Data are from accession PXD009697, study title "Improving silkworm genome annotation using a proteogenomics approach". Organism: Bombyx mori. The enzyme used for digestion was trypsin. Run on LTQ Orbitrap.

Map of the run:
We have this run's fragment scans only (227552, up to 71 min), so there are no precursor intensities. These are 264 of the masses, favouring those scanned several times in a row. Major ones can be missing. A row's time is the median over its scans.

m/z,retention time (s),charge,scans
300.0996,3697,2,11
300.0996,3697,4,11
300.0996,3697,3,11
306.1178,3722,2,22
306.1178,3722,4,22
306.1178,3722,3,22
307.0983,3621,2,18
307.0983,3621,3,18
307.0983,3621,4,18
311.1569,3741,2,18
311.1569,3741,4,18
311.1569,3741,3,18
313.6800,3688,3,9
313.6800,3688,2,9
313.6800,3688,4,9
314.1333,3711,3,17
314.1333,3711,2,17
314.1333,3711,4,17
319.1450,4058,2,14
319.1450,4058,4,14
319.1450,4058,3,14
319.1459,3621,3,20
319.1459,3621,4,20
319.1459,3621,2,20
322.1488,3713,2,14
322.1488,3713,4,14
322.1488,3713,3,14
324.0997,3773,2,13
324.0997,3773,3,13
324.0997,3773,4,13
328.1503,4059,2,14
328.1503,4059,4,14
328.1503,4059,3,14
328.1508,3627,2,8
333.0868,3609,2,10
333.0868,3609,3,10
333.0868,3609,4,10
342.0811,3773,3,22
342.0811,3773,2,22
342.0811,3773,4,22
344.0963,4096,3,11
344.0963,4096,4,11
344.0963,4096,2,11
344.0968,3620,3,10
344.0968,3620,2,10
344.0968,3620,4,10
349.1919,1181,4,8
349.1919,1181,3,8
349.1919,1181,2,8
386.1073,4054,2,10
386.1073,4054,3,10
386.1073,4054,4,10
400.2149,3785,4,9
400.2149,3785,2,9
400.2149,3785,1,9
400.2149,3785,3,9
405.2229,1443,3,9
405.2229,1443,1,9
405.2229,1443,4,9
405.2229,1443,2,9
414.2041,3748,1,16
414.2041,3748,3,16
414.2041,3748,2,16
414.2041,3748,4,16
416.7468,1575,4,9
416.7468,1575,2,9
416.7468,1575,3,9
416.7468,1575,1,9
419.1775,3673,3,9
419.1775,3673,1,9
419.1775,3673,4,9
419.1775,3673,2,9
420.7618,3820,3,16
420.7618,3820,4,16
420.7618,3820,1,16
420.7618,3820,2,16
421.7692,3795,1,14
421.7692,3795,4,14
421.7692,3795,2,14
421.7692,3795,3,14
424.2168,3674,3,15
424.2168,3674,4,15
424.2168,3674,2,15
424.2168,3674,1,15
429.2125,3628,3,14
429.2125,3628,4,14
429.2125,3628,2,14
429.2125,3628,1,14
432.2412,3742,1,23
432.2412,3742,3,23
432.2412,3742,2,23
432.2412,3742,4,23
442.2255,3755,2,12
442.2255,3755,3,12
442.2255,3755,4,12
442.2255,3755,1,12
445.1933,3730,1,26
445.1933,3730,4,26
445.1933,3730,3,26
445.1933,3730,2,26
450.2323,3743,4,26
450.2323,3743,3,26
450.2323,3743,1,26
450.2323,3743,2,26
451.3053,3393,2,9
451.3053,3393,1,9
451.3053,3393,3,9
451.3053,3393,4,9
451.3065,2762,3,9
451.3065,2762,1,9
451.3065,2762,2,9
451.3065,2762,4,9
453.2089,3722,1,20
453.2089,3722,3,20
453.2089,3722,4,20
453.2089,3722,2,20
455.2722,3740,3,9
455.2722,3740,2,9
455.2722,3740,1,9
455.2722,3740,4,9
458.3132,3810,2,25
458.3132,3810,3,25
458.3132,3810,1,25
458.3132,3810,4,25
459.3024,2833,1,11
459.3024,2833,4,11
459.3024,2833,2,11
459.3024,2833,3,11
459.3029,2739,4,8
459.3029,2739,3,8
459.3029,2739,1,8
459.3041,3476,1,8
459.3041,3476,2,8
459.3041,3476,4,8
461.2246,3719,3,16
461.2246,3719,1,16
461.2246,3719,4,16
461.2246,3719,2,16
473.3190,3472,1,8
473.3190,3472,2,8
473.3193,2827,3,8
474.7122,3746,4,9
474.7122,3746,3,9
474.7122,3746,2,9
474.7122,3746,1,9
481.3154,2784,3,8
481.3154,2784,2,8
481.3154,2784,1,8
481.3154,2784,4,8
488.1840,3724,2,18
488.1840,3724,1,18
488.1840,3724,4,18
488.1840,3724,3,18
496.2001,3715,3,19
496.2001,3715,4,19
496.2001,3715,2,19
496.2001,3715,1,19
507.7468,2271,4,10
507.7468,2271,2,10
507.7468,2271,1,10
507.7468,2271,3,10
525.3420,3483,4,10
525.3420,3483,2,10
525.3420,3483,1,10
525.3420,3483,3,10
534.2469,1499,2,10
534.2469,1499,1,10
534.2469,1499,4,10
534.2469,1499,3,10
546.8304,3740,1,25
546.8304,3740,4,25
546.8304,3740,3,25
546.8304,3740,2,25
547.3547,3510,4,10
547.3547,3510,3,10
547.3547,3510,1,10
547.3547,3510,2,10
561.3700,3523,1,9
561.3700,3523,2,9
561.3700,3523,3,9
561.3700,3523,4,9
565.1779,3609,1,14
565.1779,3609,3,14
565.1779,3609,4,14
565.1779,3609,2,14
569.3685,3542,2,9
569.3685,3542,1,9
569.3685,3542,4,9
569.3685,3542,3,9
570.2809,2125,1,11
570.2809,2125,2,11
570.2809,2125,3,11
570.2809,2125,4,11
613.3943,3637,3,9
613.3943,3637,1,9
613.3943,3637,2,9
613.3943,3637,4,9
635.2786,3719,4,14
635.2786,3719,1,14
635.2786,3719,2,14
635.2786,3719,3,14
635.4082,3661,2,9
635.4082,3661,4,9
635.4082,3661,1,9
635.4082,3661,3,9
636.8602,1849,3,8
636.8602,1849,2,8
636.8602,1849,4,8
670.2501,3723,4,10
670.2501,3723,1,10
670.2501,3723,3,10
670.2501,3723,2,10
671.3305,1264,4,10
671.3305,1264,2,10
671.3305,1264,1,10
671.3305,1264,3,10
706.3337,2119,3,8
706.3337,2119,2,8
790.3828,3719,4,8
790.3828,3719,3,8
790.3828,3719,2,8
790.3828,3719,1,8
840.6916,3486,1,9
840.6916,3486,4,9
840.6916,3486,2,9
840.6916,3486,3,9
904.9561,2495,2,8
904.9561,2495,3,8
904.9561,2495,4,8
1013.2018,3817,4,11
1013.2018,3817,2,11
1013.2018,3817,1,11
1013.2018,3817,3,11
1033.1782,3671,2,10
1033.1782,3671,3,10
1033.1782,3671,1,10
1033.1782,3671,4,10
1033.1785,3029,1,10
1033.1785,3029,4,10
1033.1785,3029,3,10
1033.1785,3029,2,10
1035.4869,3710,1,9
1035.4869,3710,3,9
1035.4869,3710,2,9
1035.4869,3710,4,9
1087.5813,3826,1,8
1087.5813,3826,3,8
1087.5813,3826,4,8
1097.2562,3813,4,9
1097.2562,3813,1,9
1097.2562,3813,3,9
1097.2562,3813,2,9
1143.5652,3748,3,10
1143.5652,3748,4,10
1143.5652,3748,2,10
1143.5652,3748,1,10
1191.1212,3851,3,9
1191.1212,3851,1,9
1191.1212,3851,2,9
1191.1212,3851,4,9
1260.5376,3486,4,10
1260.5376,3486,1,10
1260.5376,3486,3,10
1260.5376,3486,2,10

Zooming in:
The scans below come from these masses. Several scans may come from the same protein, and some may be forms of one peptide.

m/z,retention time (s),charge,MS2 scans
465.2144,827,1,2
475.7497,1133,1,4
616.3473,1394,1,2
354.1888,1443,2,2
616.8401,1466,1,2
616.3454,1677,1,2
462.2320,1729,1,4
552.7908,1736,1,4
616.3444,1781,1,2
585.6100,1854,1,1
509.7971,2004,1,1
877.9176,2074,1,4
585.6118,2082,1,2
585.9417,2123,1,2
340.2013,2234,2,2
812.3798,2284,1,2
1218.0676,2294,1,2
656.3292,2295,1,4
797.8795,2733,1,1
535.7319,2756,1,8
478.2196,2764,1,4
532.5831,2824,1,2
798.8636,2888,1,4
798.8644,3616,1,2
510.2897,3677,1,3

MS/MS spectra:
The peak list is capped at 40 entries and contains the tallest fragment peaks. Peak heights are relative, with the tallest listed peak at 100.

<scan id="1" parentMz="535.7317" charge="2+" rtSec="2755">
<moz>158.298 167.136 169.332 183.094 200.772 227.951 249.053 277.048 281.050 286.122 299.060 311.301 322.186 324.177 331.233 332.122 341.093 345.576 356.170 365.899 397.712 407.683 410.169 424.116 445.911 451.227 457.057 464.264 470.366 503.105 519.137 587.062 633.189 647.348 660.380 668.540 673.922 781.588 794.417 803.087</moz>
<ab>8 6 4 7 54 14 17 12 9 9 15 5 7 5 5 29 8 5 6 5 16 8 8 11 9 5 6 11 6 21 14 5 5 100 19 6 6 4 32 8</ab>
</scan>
First choice: DC[+58.0055]FPVEFR 90%
Source protein: Low molecular mass lipoprotein 3 (LP3, Q00802) (or a close relative)
Explained peaks:
647.348 y5
794.417 y6
249.053 a2
397.712 y6++
277.048 b2
424.116 b3
322.186 y2
451.227 y3
324.177 y5++

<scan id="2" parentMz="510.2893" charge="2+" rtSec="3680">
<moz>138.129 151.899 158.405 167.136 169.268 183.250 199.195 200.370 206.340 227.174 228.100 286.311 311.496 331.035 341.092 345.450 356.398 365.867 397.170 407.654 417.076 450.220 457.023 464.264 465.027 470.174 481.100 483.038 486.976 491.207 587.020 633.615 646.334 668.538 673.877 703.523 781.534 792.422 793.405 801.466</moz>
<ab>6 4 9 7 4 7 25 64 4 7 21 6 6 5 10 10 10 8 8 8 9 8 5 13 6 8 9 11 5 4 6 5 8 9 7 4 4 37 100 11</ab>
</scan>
First choice: unknown

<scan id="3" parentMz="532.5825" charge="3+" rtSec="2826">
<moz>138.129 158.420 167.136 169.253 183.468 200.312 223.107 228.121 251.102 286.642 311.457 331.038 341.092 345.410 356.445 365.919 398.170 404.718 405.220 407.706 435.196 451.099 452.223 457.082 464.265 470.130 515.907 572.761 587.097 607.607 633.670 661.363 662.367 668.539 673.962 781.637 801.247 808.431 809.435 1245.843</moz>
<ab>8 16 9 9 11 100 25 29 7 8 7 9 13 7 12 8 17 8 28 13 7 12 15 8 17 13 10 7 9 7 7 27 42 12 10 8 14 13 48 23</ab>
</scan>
First choice: YDN(+0.98)DVLFYIYNR 30% or something unlisted 70%
Source protein: Low molecular mass lipoprotein 3 (LP3, Q00802) (or a close relative), if the peptide is right
Explained peaks:
452.223 y3
435.196 y3-NH3
251.102 a2

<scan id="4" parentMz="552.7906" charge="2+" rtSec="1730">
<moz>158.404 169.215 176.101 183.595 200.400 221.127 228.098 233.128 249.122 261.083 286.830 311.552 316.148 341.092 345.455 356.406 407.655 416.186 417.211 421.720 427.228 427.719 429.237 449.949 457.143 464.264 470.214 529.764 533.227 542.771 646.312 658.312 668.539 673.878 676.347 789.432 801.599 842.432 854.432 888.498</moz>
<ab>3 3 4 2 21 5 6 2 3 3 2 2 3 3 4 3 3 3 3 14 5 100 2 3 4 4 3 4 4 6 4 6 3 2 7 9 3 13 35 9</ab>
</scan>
First choice: SEVITN(+0.98)VVN(+0.98)K 35% or something unlisted 65%
Source protein: Low molecular mass lipoprotein 3 (LP3, Q00802) (or a close relative), if the peptide is right
Explained peaks:
888.498 y8
789.432 y7
676.347 y6
316.148 b3

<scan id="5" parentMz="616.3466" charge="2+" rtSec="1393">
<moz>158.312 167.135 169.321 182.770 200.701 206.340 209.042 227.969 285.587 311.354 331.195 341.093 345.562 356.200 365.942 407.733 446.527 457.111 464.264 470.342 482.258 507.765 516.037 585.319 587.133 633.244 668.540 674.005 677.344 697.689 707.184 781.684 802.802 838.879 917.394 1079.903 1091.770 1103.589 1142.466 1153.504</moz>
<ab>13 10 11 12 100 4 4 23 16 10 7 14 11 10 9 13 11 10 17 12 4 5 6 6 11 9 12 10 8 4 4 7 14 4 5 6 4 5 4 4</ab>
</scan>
First choice: KSEVITNVVN(+0.98)K 25% or KSEVITN(+0.98)VVNK 15% or something unlisted 60%
Source protein: Low molecular mass lipoprotein 3 (LP3, Q00802) (or a close relative), if the peptide is right
Explained peaks (best match):
1103.589 y10

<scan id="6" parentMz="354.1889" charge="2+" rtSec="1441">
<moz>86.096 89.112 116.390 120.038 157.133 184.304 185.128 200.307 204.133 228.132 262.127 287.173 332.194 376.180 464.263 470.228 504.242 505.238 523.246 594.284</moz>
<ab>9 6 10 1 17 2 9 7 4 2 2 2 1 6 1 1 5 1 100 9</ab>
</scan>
First choice: LAFGDGK 95%
Source protein: a variant or close relative of Low molecular mass lipoprotein 3 (LP3, Q00802)
Explained peaks:
523.246 y5
157.133 a2
594.284 y6
86.096 imm(L/I)
185.128 b2
376.180 y4
504.242 b5
204.133 y2
262.127 y5++
505.238 y5-H2O
332.194 b3

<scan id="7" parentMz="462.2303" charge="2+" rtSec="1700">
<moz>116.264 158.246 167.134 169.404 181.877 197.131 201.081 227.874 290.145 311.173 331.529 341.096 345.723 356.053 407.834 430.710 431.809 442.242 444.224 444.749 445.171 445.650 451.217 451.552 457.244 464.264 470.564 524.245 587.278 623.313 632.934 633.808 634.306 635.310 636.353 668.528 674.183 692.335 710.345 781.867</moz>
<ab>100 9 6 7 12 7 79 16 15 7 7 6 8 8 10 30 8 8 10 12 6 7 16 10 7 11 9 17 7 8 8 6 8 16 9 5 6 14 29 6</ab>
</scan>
First choice: VNSVDSFR 80% or something unlisted 20%
Source protein: Low molecular mass lipoprotein 3 (LP3, Q00802) (or a close relative), if the peptide is right
Explained peaks:
710.345 y6
524.245 y4
692.335 y6-H2O
623.313 y5

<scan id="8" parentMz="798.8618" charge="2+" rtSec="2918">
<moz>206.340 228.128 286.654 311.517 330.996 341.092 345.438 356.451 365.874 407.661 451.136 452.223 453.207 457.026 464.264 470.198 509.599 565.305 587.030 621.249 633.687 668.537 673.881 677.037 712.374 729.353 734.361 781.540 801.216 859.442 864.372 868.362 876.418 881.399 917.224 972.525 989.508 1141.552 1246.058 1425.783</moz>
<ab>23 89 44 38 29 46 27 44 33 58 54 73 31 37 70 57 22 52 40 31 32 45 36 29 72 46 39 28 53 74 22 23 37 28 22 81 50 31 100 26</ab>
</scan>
First choice: YDN(+0.98)DVLFYIYN(+0.98)R 70% or something unlisted 30%
Source protein: Low molecular mass lipoprotein 3 (LP3, Q00802) (or a close relative), if the peptide is right
Explained peaks:
989.508 y7
729.353 y5
876.418 y6
453.207 y3
868.362 b7

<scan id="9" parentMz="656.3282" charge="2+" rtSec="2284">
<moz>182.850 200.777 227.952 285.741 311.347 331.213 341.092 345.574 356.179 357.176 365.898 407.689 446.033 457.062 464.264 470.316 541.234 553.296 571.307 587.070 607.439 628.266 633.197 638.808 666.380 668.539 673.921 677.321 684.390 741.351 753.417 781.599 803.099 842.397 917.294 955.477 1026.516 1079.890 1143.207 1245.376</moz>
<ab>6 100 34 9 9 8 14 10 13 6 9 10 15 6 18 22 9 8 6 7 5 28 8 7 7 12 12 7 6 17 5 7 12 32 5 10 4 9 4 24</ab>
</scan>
First choice: DGLALTLSNDVHG 99%
Source protein: a variant or close relative of Low molecular mass lipoprotein 3 (LP3, Q00802)
Explained peaks:
842.397 y8
628.266 y6
741.351 y7
955.477 y9
541.234 y5
553.296 b6-H2O
666.380 b7-H2O
357.176 b4
571.307 b6
684.390 b7
753.417 b8-H2O
1026.516 y10

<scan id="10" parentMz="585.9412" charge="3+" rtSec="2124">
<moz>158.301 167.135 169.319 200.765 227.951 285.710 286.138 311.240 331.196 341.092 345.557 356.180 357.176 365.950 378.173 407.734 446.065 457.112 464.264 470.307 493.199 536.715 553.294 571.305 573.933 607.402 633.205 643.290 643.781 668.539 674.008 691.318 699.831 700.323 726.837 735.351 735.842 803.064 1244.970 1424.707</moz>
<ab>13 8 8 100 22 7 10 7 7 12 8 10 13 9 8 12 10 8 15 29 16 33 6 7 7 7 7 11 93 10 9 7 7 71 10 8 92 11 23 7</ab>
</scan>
First choice: DGLALTLSN(+0.98)DVHGN(+0.98)DGR 85% or something unlisted 15%
Source protein: a variant or close relative of Low molecular mass lipoprotein 3 (LP3, Q00802)
Explained peaks:
643.781 y12++
735.842 y14++
700.323 y13++
536.715 y10++
493.199 y9++
357.176 b4
286.138 b3
726.837 y14-H2O++
378.173 y7++
571.305 b6
691.318 y13-H2O++
553.294 b6-H2O

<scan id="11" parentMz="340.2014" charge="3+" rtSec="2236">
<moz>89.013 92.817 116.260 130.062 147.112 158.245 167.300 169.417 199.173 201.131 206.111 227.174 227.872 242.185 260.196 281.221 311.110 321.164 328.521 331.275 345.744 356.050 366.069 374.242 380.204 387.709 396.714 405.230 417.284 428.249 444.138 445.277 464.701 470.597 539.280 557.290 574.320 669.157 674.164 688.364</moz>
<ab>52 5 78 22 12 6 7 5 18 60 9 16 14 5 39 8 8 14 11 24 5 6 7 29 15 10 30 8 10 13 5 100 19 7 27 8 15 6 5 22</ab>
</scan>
First choice: LIFAENAIK 99%
Source protein: Low molecular mass lipoprotein 3 (LP3, Q00802) (or a close relative)
Explained peaks:
445.277 b4
260.196 y2
396.714 y7++
374.242 b3
688.364 b6
227.174 b2
574.320 b5
428.249 y4-NH3
147.112 y1
417.284 a4
387.709 y7-H2O++
557.290 y5-NH3
242.185 y2-H2O

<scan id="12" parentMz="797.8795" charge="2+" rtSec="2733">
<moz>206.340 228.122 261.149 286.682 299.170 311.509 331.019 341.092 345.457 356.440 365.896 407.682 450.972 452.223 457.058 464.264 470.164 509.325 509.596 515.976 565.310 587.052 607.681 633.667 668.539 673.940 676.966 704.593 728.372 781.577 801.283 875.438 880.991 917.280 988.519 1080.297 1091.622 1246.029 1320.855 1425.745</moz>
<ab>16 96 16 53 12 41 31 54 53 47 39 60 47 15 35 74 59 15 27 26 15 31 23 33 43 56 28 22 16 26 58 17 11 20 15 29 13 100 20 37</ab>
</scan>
First choice: YDNDVLFYIYNR 90%
Source protein: Low molecular mass lipoprotein 3 (LP3, Q00802) (or a close relative)
Explained peaks:
875.438 y6
728.372 y5
452.223 y3
988.519 y7
565.310 y4

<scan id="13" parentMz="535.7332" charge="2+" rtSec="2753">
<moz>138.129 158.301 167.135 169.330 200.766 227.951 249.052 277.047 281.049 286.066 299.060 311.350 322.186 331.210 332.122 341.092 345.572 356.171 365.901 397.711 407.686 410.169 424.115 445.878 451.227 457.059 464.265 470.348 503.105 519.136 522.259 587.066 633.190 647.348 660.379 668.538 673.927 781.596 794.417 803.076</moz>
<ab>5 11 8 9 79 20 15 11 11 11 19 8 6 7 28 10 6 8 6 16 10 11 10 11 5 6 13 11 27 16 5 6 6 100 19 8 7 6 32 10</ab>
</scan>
The same precursor as scan 1 and at about the same time. Recurring here: scan 1's b2, b3, y2, y3, y5, y6 and y6++.
First choice: DC[+58.0055]FPVEFR 90%
Source protein: Low molecular mass lipoprotein 3 (LP3, Q00802) (or a close relative)
Explained peaks:
647.348 y5
794.417 y6
397.711 y6++
249.052 a2
277.047 b2
424.115 b3
322.186 y2
451.227 y3

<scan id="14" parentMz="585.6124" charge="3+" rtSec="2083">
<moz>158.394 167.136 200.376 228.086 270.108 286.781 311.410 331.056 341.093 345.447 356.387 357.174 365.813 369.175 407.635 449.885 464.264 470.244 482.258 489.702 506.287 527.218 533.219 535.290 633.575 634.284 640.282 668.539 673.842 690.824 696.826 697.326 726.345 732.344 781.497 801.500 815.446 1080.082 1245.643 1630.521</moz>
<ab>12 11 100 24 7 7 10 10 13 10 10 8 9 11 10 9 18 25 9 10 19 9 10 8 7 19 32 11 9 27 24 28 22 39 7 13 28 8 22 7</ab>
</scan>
First choice: unidentified

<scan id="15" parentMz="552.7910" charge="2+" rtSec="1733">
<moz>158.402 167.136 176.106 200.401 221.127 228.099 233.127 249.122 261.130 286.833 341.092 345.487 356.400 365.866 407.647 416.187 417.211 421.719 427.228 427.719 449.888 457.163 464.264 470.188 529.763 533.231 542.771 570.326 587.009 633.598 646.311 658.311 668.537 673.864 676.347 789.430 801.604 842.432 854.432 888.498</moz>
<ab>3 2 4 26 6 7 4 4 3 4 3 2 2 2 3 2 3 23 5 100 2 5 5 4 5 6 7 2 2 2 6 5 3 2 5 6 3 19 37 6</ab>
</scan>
First choice: unassigned

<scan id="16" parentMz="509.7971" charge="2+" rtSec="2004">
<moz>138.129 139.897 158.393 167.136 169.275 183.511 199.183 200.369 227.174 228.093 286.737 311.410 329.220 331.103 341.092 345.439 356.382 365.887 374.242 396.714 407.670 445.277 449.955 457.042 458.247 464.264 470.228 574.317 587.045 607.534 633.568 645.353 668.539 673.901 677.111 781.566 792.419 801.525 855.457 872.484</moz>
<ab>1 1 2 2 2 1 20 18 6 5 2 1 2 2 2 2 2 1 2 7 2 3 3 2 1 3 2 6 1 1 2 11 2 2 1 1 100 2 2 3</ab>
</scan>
The same neutral mass as scan 11, at another charge, but 4 min earlier. The peaks in common include that scan's b2, b3, b4, b5 and y7++.
First choice: LIFAENAIK 98%
Source protein: Low molecular mass lipoprotein 3 (LP3, Q00802) (or a close relative)
Explained peaks:
792.419 y7
645.353 y6
396.714 y7++
227.174 b2
574.317 b5
872.484 b8
445.277 b4
374.242 b3
855.457 b8-NH3

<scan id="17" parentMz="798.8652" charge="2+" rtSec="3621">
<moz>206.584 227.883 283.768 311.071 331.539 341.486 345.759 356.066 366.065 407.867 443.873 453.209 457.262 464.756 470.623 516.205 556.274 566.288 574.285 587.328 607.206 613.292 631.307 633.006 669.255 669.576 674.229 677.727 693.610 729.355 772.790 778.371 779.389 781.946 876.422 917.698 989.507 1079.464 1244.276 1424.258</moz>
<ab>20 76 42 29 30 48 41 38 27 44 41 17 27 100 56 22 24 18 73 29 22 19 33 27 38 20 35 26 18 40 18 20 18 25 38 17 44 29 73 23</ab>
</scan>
First choice: YDN(+0.98)DVLFYIYN(+0.98)R 80% or something unlisted 20%
Source protein: Low molecular mass lipoprotein 3 (LP3, Q00802) (or a close relative), if the peptide is right
Explained peaks:
989.507 y7
729.355 y5
876.422 y6
566.288 y4
453.209 y3

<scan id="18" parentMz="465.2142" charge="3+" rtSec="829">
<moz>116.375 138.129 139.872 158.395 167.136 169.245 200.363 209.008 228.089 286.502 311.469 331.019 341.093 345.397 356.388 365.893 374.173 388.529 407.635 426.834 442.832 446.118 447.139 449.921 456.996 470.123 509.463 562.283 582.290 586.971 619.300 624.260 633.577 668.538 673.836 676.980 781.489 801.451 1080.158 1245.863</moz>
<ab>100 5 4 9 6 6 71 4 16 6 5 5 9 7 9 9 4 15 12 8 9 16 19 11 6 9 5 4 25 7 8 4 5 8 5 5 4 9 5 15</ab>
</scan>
First choice: DDGRPAYGDGKDK 60% or something unlisted 40%
Source protein: Low molecular mass lipoprotein 3 (LP3, Q00802), if the peptide is right
Explained peaks:
582.290 y11++
388.529 y11+++
619.300 y6
562.283 y5
624.260 b12++

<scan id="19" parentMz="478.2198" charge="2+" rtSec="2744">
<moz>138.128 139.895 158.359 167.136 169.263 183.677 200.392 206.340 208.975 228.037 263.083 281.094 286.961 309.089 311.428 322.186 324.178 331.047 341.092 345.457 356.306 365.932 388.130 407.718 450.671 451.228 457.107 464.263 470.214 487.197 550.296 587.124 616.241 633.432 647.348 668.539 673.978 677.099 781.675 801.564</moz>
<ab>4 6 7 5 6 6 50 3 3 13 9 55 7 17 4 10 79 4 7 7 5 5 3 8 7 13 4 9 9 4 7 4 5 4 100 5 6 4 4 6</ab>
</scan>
Compared with scan 1, the neutral mass is about 115.02 Da lighter. Shared peaks include that scan's y2, y3, y5 and y5++. Moved by the same mass: that scan's b3 to 309.089 (b2 here).
First choice: C[+58.0055]FPVEFR 75% or something unlisted 25%
Source protein: Low molecular mass lipoprotein 3 (LP3, Q00802) (or a close relative), if the peptide is right
Explained peaks:
647.348 y5
324.178 y5++
281.094 a2
309.089 b2
451.228 y3
322.186 y2
550.296 y4
616.241 b5-H2O
487.197 b4-H2O
388.130 b3-H2O

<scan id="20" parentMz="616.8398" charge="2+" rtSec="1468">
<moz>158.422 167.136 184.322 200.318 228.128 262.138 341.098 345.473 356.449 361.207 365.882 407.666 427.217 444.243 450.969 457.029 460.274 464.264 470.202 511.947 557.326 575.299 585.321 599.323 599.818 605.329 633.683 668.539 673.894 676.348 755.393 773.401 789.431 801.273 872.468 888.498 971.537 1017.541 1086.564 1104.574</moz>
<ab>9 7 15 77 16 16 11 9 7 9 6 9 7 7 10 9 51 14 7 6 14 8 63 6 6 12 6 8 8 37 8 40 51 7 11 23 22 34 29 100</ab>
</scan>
First choice: KSEVITN(+0.98)VVN(+0.98)K 99%
Source protein: Low molecular mass lipoprotein 3 (LP3, Q00802) (or a close relative)
Explained peaks:
1104.574 y10
789.431 y7
460.274 y4
773.401 b7
676.348 y6
1017.541 y9
1086.564 b10
888.498 y8
971.537 b9
262.138 y2
557.326 b5
872.468 b8
361.207 y3
575.299 y5
755.393 b7-H2O
444.243 b4
427.217 b4-NH3

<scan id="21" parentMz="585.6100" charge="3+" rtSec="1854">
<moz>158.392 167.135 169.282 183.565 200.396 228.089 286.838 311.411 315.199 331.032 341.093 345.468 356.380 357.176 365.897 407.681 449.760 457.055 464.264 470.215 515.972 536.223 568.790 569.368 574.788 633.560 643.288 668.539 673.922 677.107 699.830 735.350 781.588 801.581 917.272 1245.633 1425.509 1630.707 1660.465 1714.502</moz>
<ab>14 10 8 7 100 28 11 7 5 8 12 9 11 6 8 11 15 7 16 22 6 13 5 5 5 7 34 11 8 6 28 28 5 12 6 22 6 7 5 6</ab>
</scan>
First choice: DGLALTLSN(+0.98)DVHGNDGR 35% or DGLALTLSNDVHGN(+0.98)DGR 30% or something unlisted 35%
Source protein: a variant or close relative of Low molecular mass lipoprotein 3 (LP3, Q00802), if the peptide is right
Explained peaks (best match):
643.288 y12++
735.350 y14++
699.830 y13++
536.223 y10++
357.176 b4

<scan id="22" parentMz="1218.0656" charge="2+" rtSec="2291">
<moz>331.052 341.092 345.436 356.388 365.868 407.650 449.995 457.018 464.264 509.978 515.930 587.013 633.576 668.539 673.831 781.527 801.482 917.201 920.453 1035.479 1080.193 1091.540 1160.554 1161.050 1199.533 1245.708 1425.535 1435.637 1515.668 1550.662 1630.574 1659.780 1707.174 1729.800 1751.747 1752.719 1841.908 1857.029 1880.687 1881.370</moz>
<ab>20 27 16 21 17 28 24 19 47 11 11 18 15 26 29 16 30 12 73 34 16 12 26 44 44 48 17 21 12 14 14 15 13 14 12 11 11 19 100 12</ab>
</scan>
First choice: DGLALTLSNDVQ(+0.98)GDDGRPAYGDGK 85% or something unlisted 15%
Source protein: Low molecular mass lipoprotein 3 (LP3, Q00802)
Explained peaks:
920.453 y9
1161.050 y23++ 13C
1035.479 y10
1160.554 y23++
1435.637 y14
1550.662 y15
1751.747 y17
1515.668 b15

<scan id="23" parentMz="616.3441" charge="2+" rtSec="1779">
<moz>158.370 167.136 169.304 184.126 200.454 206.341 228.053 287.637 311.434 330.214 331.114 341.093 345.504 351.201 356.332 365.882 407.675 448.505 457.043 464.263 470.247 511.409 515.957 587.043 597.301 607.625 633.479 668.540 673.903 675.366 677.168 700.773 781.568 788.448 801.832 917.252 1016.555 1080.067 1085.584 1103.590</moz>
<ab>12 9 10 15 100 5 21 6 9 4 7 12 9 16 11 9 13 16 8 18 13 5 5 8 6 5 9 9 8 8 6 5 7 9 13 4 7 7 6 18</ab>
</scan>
Relative to scan 20, this peptide measures about 0.99 Da lighter. Shifted by that mass: scan 20's b10 to 1085.584, y6 to 675.366, y7 to 788.448, y9 to 1016.555, y10 to 1103.590.
First choice: KSEVITNVVN(+0.98)K 55% or KSEVITN(+0.98)VVNK 20% or something unlisted 25%
Source protein: Low molecular mass lipoprotein 3 (LP3, Q00802) (or a close relative), if the peptide is right
Explained peaks (best match):
1103.590 y10
788.448 y7
675.366 y6
1016.555 y9
1085.584 b10

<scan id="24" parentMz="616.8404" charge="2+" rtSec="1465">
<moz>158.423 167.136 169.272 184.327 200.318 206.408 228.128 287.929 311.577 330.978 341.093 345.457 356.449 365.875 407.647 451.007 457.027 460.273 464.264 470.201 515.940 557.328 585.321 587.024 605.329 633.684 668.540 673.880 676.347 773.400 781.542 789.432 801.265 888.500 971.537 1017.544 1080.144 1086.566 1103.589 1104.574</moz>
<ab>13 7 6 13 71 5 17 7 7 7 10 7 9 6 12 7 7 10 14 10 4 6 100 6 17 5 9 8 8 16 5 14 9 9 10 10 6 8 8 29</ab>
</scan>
Same precursor as scan 20 and at about the same time. Shared peaks include that scan's b9, b10, y4, y6, y7, y8, y9 and y10.
First choice: KSEVITN(+0.98)VVN(+0.98)K 98%
Source protein: Low molecular mass lipoprotein 3 (LP3, Q00802) (or a close relative)
Explained peaks:
1104.574 y10
773.400 b7
789.432 y7
971.537 b9
1017.544 y9
460.273 y4
888.500 y8
1086.566 b10
676.347 y6
557.328 b5

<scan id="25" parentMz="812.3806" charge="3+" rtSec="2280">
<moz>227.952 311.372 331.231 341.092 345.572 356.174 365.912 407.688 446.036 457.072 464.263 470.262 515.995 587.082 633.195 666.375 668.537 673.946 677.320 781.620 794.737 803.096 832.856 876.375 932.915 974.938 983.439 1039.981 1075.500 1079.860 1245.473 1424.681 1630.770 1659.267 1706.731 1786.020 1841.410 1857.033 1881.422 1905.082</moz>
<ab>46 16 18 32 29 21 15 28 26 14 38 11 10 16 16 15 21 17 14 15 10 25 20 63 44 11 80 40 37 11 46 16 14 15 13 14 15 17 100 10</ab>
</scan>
First choice: DGLALTLSNDVQ(+0.98)GDDGRPAYGDGK 50% or DGLALTLSN(+0.98)DVQGDDGRPAYGDGK 30% or something unlisted 20%
Source protein: Low molecular mass lipoprotein 3 (LP3, Q00802), if the peptide is right
Explained peaks (best match):
983.439 y19++
876.375 y17++
932.915 y18++
1039.981 y20++
1075.500 y21++
832.856 y16++
666.375 b7-H2O
470.262 b5

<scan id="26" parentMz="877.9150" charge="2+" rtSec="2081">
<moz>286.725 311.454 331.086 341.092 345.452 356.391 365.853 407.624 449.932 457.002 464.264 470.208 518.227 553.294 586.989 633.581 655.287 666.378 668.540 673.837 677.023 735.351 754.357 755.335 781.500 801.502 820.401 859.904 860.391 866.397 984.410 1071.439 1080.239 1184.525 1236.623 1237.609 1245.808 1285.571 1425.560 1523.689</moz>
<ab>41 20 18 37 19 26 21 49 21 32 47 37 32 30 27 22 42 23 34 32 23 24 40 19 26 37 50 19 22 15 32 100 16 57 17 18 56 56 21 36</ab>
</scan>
Relative to scan 9, the neutral mass is about 443.17 Da heavier. Moved by the same mass: that scan's y5 to 984.410 (y9 here), y6 to 1071.439 (y10 here), y7 to 1184.525 (y11 here), y8 to 1285.571 (y12 here).
First choice: DGLALTLSN(+0.98)DVHGNDGR 90%
Source protein: a variant or close relative of Low molecular mass lipoprotein 3 (LP3, Q00802)
Explained peaks:
1071.439 y10
1184.525 y11
1285.571 y12
820.401 y16++
655.287 y6
754.357 y7
1523.689 b15
518.227 y5
984.410 y9
553.294 b6-H2O
735.351 y14++
666.378 b7-H2O
1237.609 b12

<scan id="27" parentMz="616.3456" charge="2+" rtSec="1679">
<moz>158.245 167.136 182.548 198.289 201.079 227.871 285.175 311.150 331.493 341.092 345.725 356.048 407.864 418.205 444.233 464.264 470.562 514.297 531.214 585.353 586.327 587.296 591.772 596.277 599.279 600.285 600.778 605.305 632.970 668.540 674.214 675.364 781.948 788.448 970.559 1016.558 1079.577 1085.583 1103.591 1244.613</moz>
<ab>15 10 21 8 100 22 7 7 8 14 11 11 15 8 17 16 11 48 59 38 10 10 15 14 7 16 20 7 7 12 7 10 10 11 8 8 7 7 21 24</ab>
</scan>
Relative to scan 20, the neutral mass is about 0.99 Da lighter. Shifted by that mass: that scan's b9 to 970.559, b10 to 1085.583, y6 to 675.364, y7 to 788.448, y9 to 1016.558.
First choice: KSEVITNVVN(+0.98)K 85% or something unlisted 15%
Source protein: Low molecular mass lipoprotein 3 (LP3, Q00802) (or a close relative)
Explained peaks:
1103.591 y10
788.448 y7
675.364 y6
1016.558 y9
970.559 b9
1085.583 b10

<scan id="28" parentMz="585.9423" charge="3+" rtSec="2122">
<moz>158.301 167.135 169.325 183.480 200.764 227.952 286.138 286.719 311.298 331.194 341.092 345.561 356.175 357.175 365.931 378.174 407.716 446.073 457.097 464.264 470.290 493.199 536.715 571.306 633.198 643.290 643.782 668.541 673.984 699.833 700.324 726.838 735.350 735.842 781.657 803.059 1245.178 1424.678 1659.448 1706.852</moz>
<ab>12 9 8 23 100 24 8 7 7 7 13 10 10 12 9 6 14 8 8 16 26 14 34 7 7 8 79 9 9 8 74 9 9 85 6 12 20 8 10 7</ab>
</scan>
Same precursor as scan 10 and at about the same time. Shared peaks include scan 10's b4, b6, y7++, y9++, y10++, y12++, y13++ and y14++.
First choice: DGLALTLSN(+0.98)DVHGN(+0.98)DGR 85% or something unlisted 15%
Source protein: a variant or close relative of Low molecular mass lipoprotein 3 (LP3, Q00802)
Explained peaks:
735.842 y14++
643.782 y12++
700.324 y13++
536.715 y10++
493.199 y9++
357.175 b4
726.838 y14-H2O++
286.138 b3
571.306 b6
378.174 y7++

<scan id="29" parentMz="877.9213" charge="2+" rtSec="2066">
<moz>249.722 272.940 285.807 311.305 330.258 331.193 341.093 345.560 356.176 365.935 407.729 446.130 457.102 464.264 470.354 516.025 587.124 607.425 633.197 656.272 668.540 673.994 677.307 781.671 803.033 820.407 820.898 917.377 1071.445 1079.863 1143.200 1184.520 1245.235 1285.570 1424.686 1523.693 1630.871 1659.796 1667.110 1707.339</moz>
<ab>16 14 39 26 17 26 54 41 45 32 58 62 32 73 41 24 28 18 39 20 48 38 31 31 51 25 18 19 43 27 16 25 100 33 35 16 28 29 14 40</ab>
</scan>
The same precursor as scan 26 and at about the same time. A modification may sit on another residue here, which would move the fragments between the two sites. The peaks in common include that scan's b15, y10, y11, y12 and y16++.
First choice: DGLALTLSNDVHGN(+0.98)DGR 70% or something unlisted 30%
Source protein: a variant or close relative of Low molecular mass lipoprotein 3 (LP3, Q00802), if the peptide is right
Explained peaks:
1071.445 y10
1285.570 y12
820.407 y16++
1184.520 y11
656.272 y6
1523.693 b15

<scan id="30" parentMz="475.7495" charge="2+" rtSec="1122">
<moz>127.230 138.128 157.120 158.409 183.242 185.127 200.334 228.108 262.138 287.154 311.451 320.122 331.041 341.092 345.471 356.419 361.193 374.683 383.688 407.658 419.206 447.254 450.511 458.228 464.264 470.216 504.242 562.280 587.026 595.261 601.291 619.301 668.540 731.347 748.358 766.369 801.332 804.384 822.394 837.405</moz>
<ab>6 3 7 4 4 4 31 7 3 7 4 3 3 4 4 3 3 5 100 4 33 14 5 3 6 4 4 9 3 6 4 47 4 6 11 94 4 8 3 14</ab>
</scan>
Compared with scan 6, this peptide measures about 243.12 Da heavier. Shared peaks include that scan's b2 and b5. Shifted by that mass, divided by the ion's charge: that scan's y2 to 447.254 (y4 here), y4 to 619.301 (y6 here), y5 to 766.369 (y7 here), y5++ to 383.688 (y7++ here), y6 to 837.405 (y8 here).
First choice: LAFGDGKDK 99%
Source protein: a variant or close relative of Low molecular mass lipoprotein 3 (LP3, Q00802)
Explained peaks:
383.688 y7++
766.369 y7
619.301 y6
419.206 y8++
837.405 y8
447.254 y4
748.358 y7-H2O
562.280 y5
804.384 b8
374.683 y7-H2O++
601.291 y6-H2O
185.127 b2
504.242 b5
262.138 y2
320.122 internal FGD

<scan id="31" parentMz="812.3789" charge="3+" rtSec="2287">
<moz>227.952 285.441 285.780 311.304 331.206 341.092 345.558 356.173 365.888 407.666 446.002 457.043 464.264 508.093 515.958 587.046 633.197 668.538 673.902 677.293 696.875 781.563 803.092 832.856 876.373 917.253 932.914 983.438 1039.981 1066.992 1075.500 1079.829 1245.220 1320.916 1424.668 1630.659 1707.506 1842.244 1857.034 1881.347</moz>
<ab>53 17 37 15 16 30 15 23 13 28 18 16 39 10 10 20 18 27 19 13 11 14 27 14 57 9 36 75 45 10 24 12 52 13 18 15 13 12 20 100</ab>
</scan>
First choice: DGLALTLSNDVQ(+0.98)GDDGRPAYGDGK 50% or DGLALTLSN(+0.98)DVQGDDGRPAYGDGK 30% or something unlisted 20%
Source protein: Low molecular mass lipoprotein 3 (LP3, Q00802), if the peptide is right
Explained peaks (best match):
983.438 y19++
876.373 y17++
1039.981 y20++
932.914 y18++
1075.500 y21++
832.856 y16++
1066.992 y21-NH3++

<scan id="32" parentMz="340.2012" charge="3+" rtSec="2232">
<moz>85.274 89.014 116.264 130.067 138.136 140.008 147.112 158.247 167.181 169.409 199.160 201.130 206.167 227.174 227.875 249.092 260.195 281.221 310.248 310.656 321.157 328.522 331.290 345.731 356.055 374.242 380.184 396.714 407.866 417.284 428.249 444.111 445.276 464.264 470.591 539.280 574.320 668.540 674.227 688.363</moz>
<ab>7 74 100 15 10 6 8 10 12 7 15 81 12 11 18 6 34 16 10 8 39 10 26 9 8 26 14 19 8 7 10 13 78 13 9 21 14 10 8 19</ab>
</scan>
Same precursor as scan 11 and at about the same time. The peaks in common include scan 11's b2, b3, b4, b5, b6, y1, y2 and y7++.
First choice: LIFAENAIK 99%
Source protein: Low molecular mass lipoprotein 3 (LP3, Q00802) (or a close relative)
Explained peaks:
445.276 b4
260.195 y2
374.242 b3
688.363 b6
396.714 y7++
574.320 b5
227.174 b2
428.249 y4-NH3
147.112 y1
417.284 a4

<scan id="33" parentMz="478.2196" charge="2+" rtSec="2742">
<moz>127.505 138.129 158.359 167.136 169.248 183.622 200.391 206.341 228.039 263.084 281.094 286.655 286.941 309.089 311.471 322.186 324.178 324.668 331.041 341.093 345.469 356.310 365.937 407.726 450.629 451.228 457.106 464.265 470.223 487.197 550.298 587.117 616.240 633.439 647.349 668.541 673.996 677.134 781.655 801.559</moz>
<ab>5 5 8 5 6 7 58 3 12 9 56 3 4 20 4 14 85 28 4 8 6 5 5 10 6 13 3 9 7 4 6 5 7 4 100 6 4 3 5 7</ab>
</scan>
Relative to scan 1, this peptide measures about 115.02 Da lighter. Shared peaks include scan 1's y2, y3, y5 and y5++. Shifted by that mass: that scan's b3 to 309.089 (b2 here).
First choice: C[+58.0055]FPVEFR 70% or something unlisted 30%
Source protein: Low molecular mass lipoprotein 3 (LP3, Q00802) (or a close relative), if the peptide is right
Explained peaks:
647.349 y5
324.178 y5++
281.094 a2
309.089 b2
322.186 y2
451.228 y3
616.240 b5-H2O
550.298 y4
487.197 b4-H2O

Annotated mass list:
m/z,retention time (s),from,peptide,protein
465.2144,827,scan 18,DDGRPAYGDGKDK (uncertain),"LP3, if the peptide is right"
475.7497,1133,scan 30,LAFGDGKDK,a variant or close relative of LP3
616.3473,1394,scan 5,KSEVITNVVN(+0.98)K (only a guess),"LP3 (or a close relative), if the peptide is right"
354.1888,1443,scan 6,LAFGDGK,a variant or close relative of LP3
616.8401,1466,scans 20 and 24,KSEVITN(+0.98)VVN(+0.98)K,LP3 (or a close relative)
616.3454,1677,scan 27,KSEVITNVVN(+0.98)K,LP3 (or a close relative)
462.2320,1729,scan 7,VNSVDSFR (uncertain),"LP3 (or a close relative), if the peptide is right"
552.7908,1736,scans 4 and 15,SEVITN(+0.98)VVN(+0.98)K (only a guess),"LP3 (or a close relative), if the peptide is right"
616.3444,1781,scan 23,KSEVITNVVN(+0.98)K (uncertain),"LP3 (or a close relative), if the peptide is right"
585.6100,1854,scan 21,DGLALTLSN(+0.98)DVHGNDGR (only a guess),"a variant or close relative of LP3, if the peptide is right"
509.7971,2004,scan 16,LIFAENAIK,LP3 (or a close relative)
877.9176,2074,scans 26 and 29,DGLALTLSN(+0.98)DVHGNDGR,a variant or close relative of LP3
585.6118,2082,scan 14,no label,-
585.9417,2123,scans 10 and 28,DGLALTLSN(+0.98)DVHGN(+0.98)DGR,a variant or close relative of LP3
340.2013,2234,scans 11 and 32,LIFAENAIK,LP3 (or a close relative)
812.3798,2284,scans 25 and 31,DGLALTLSNDVQ(+0.98)GDDGRPAYGDGK (uncertain),"LP3, if the peptide is right"
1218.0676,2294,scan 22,DGLALTLSNDVQ(+0.98)GDDGRPAYGDGK,LP3
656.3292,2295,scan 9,DGLALTLSNDVHG,a variant or close relative of LP3
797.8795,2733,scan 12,YDNDVLFYIYNR,LP3 (or a close relative)
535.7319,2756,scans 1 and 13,DC[+58.0055]FPVEFR,LP3 (or a close relative)
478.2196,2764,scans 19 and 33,C[+58.0055]FPVEFR (uncertain),"LP3 (or a close relative), if the peptide is right"
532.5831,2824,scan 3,YDN(+0.98)DVLFYIYNR (only a guess),"LP3 (or a close relative), if the peptide is right"
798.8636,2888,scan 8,YDN(+0.98)DVLFYIYN(+0.98)R (uncertain),"LP3 (or a close relative), if the peptide is right"
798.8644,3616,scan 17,YDN(+0.98)DVLFYIYN(+0.98)R (uncertain),"LP3 (or a close relative), if the peptide is right"
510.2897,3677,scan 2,no label,-

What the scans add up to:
- Scans 1, 6, 9, 10, 11, 12, 13, 16, 20, 22, 24, 26, 27, 28, 30 and 32: 9 peptides of Low molecular mass lipoprotein 3 (LP3, Q00802) or of its close relatives. Scans 3, 4, 5, 7, 8, 17, 18, 19, 21, 23, 25, 29, 31 and 33 may belong here too.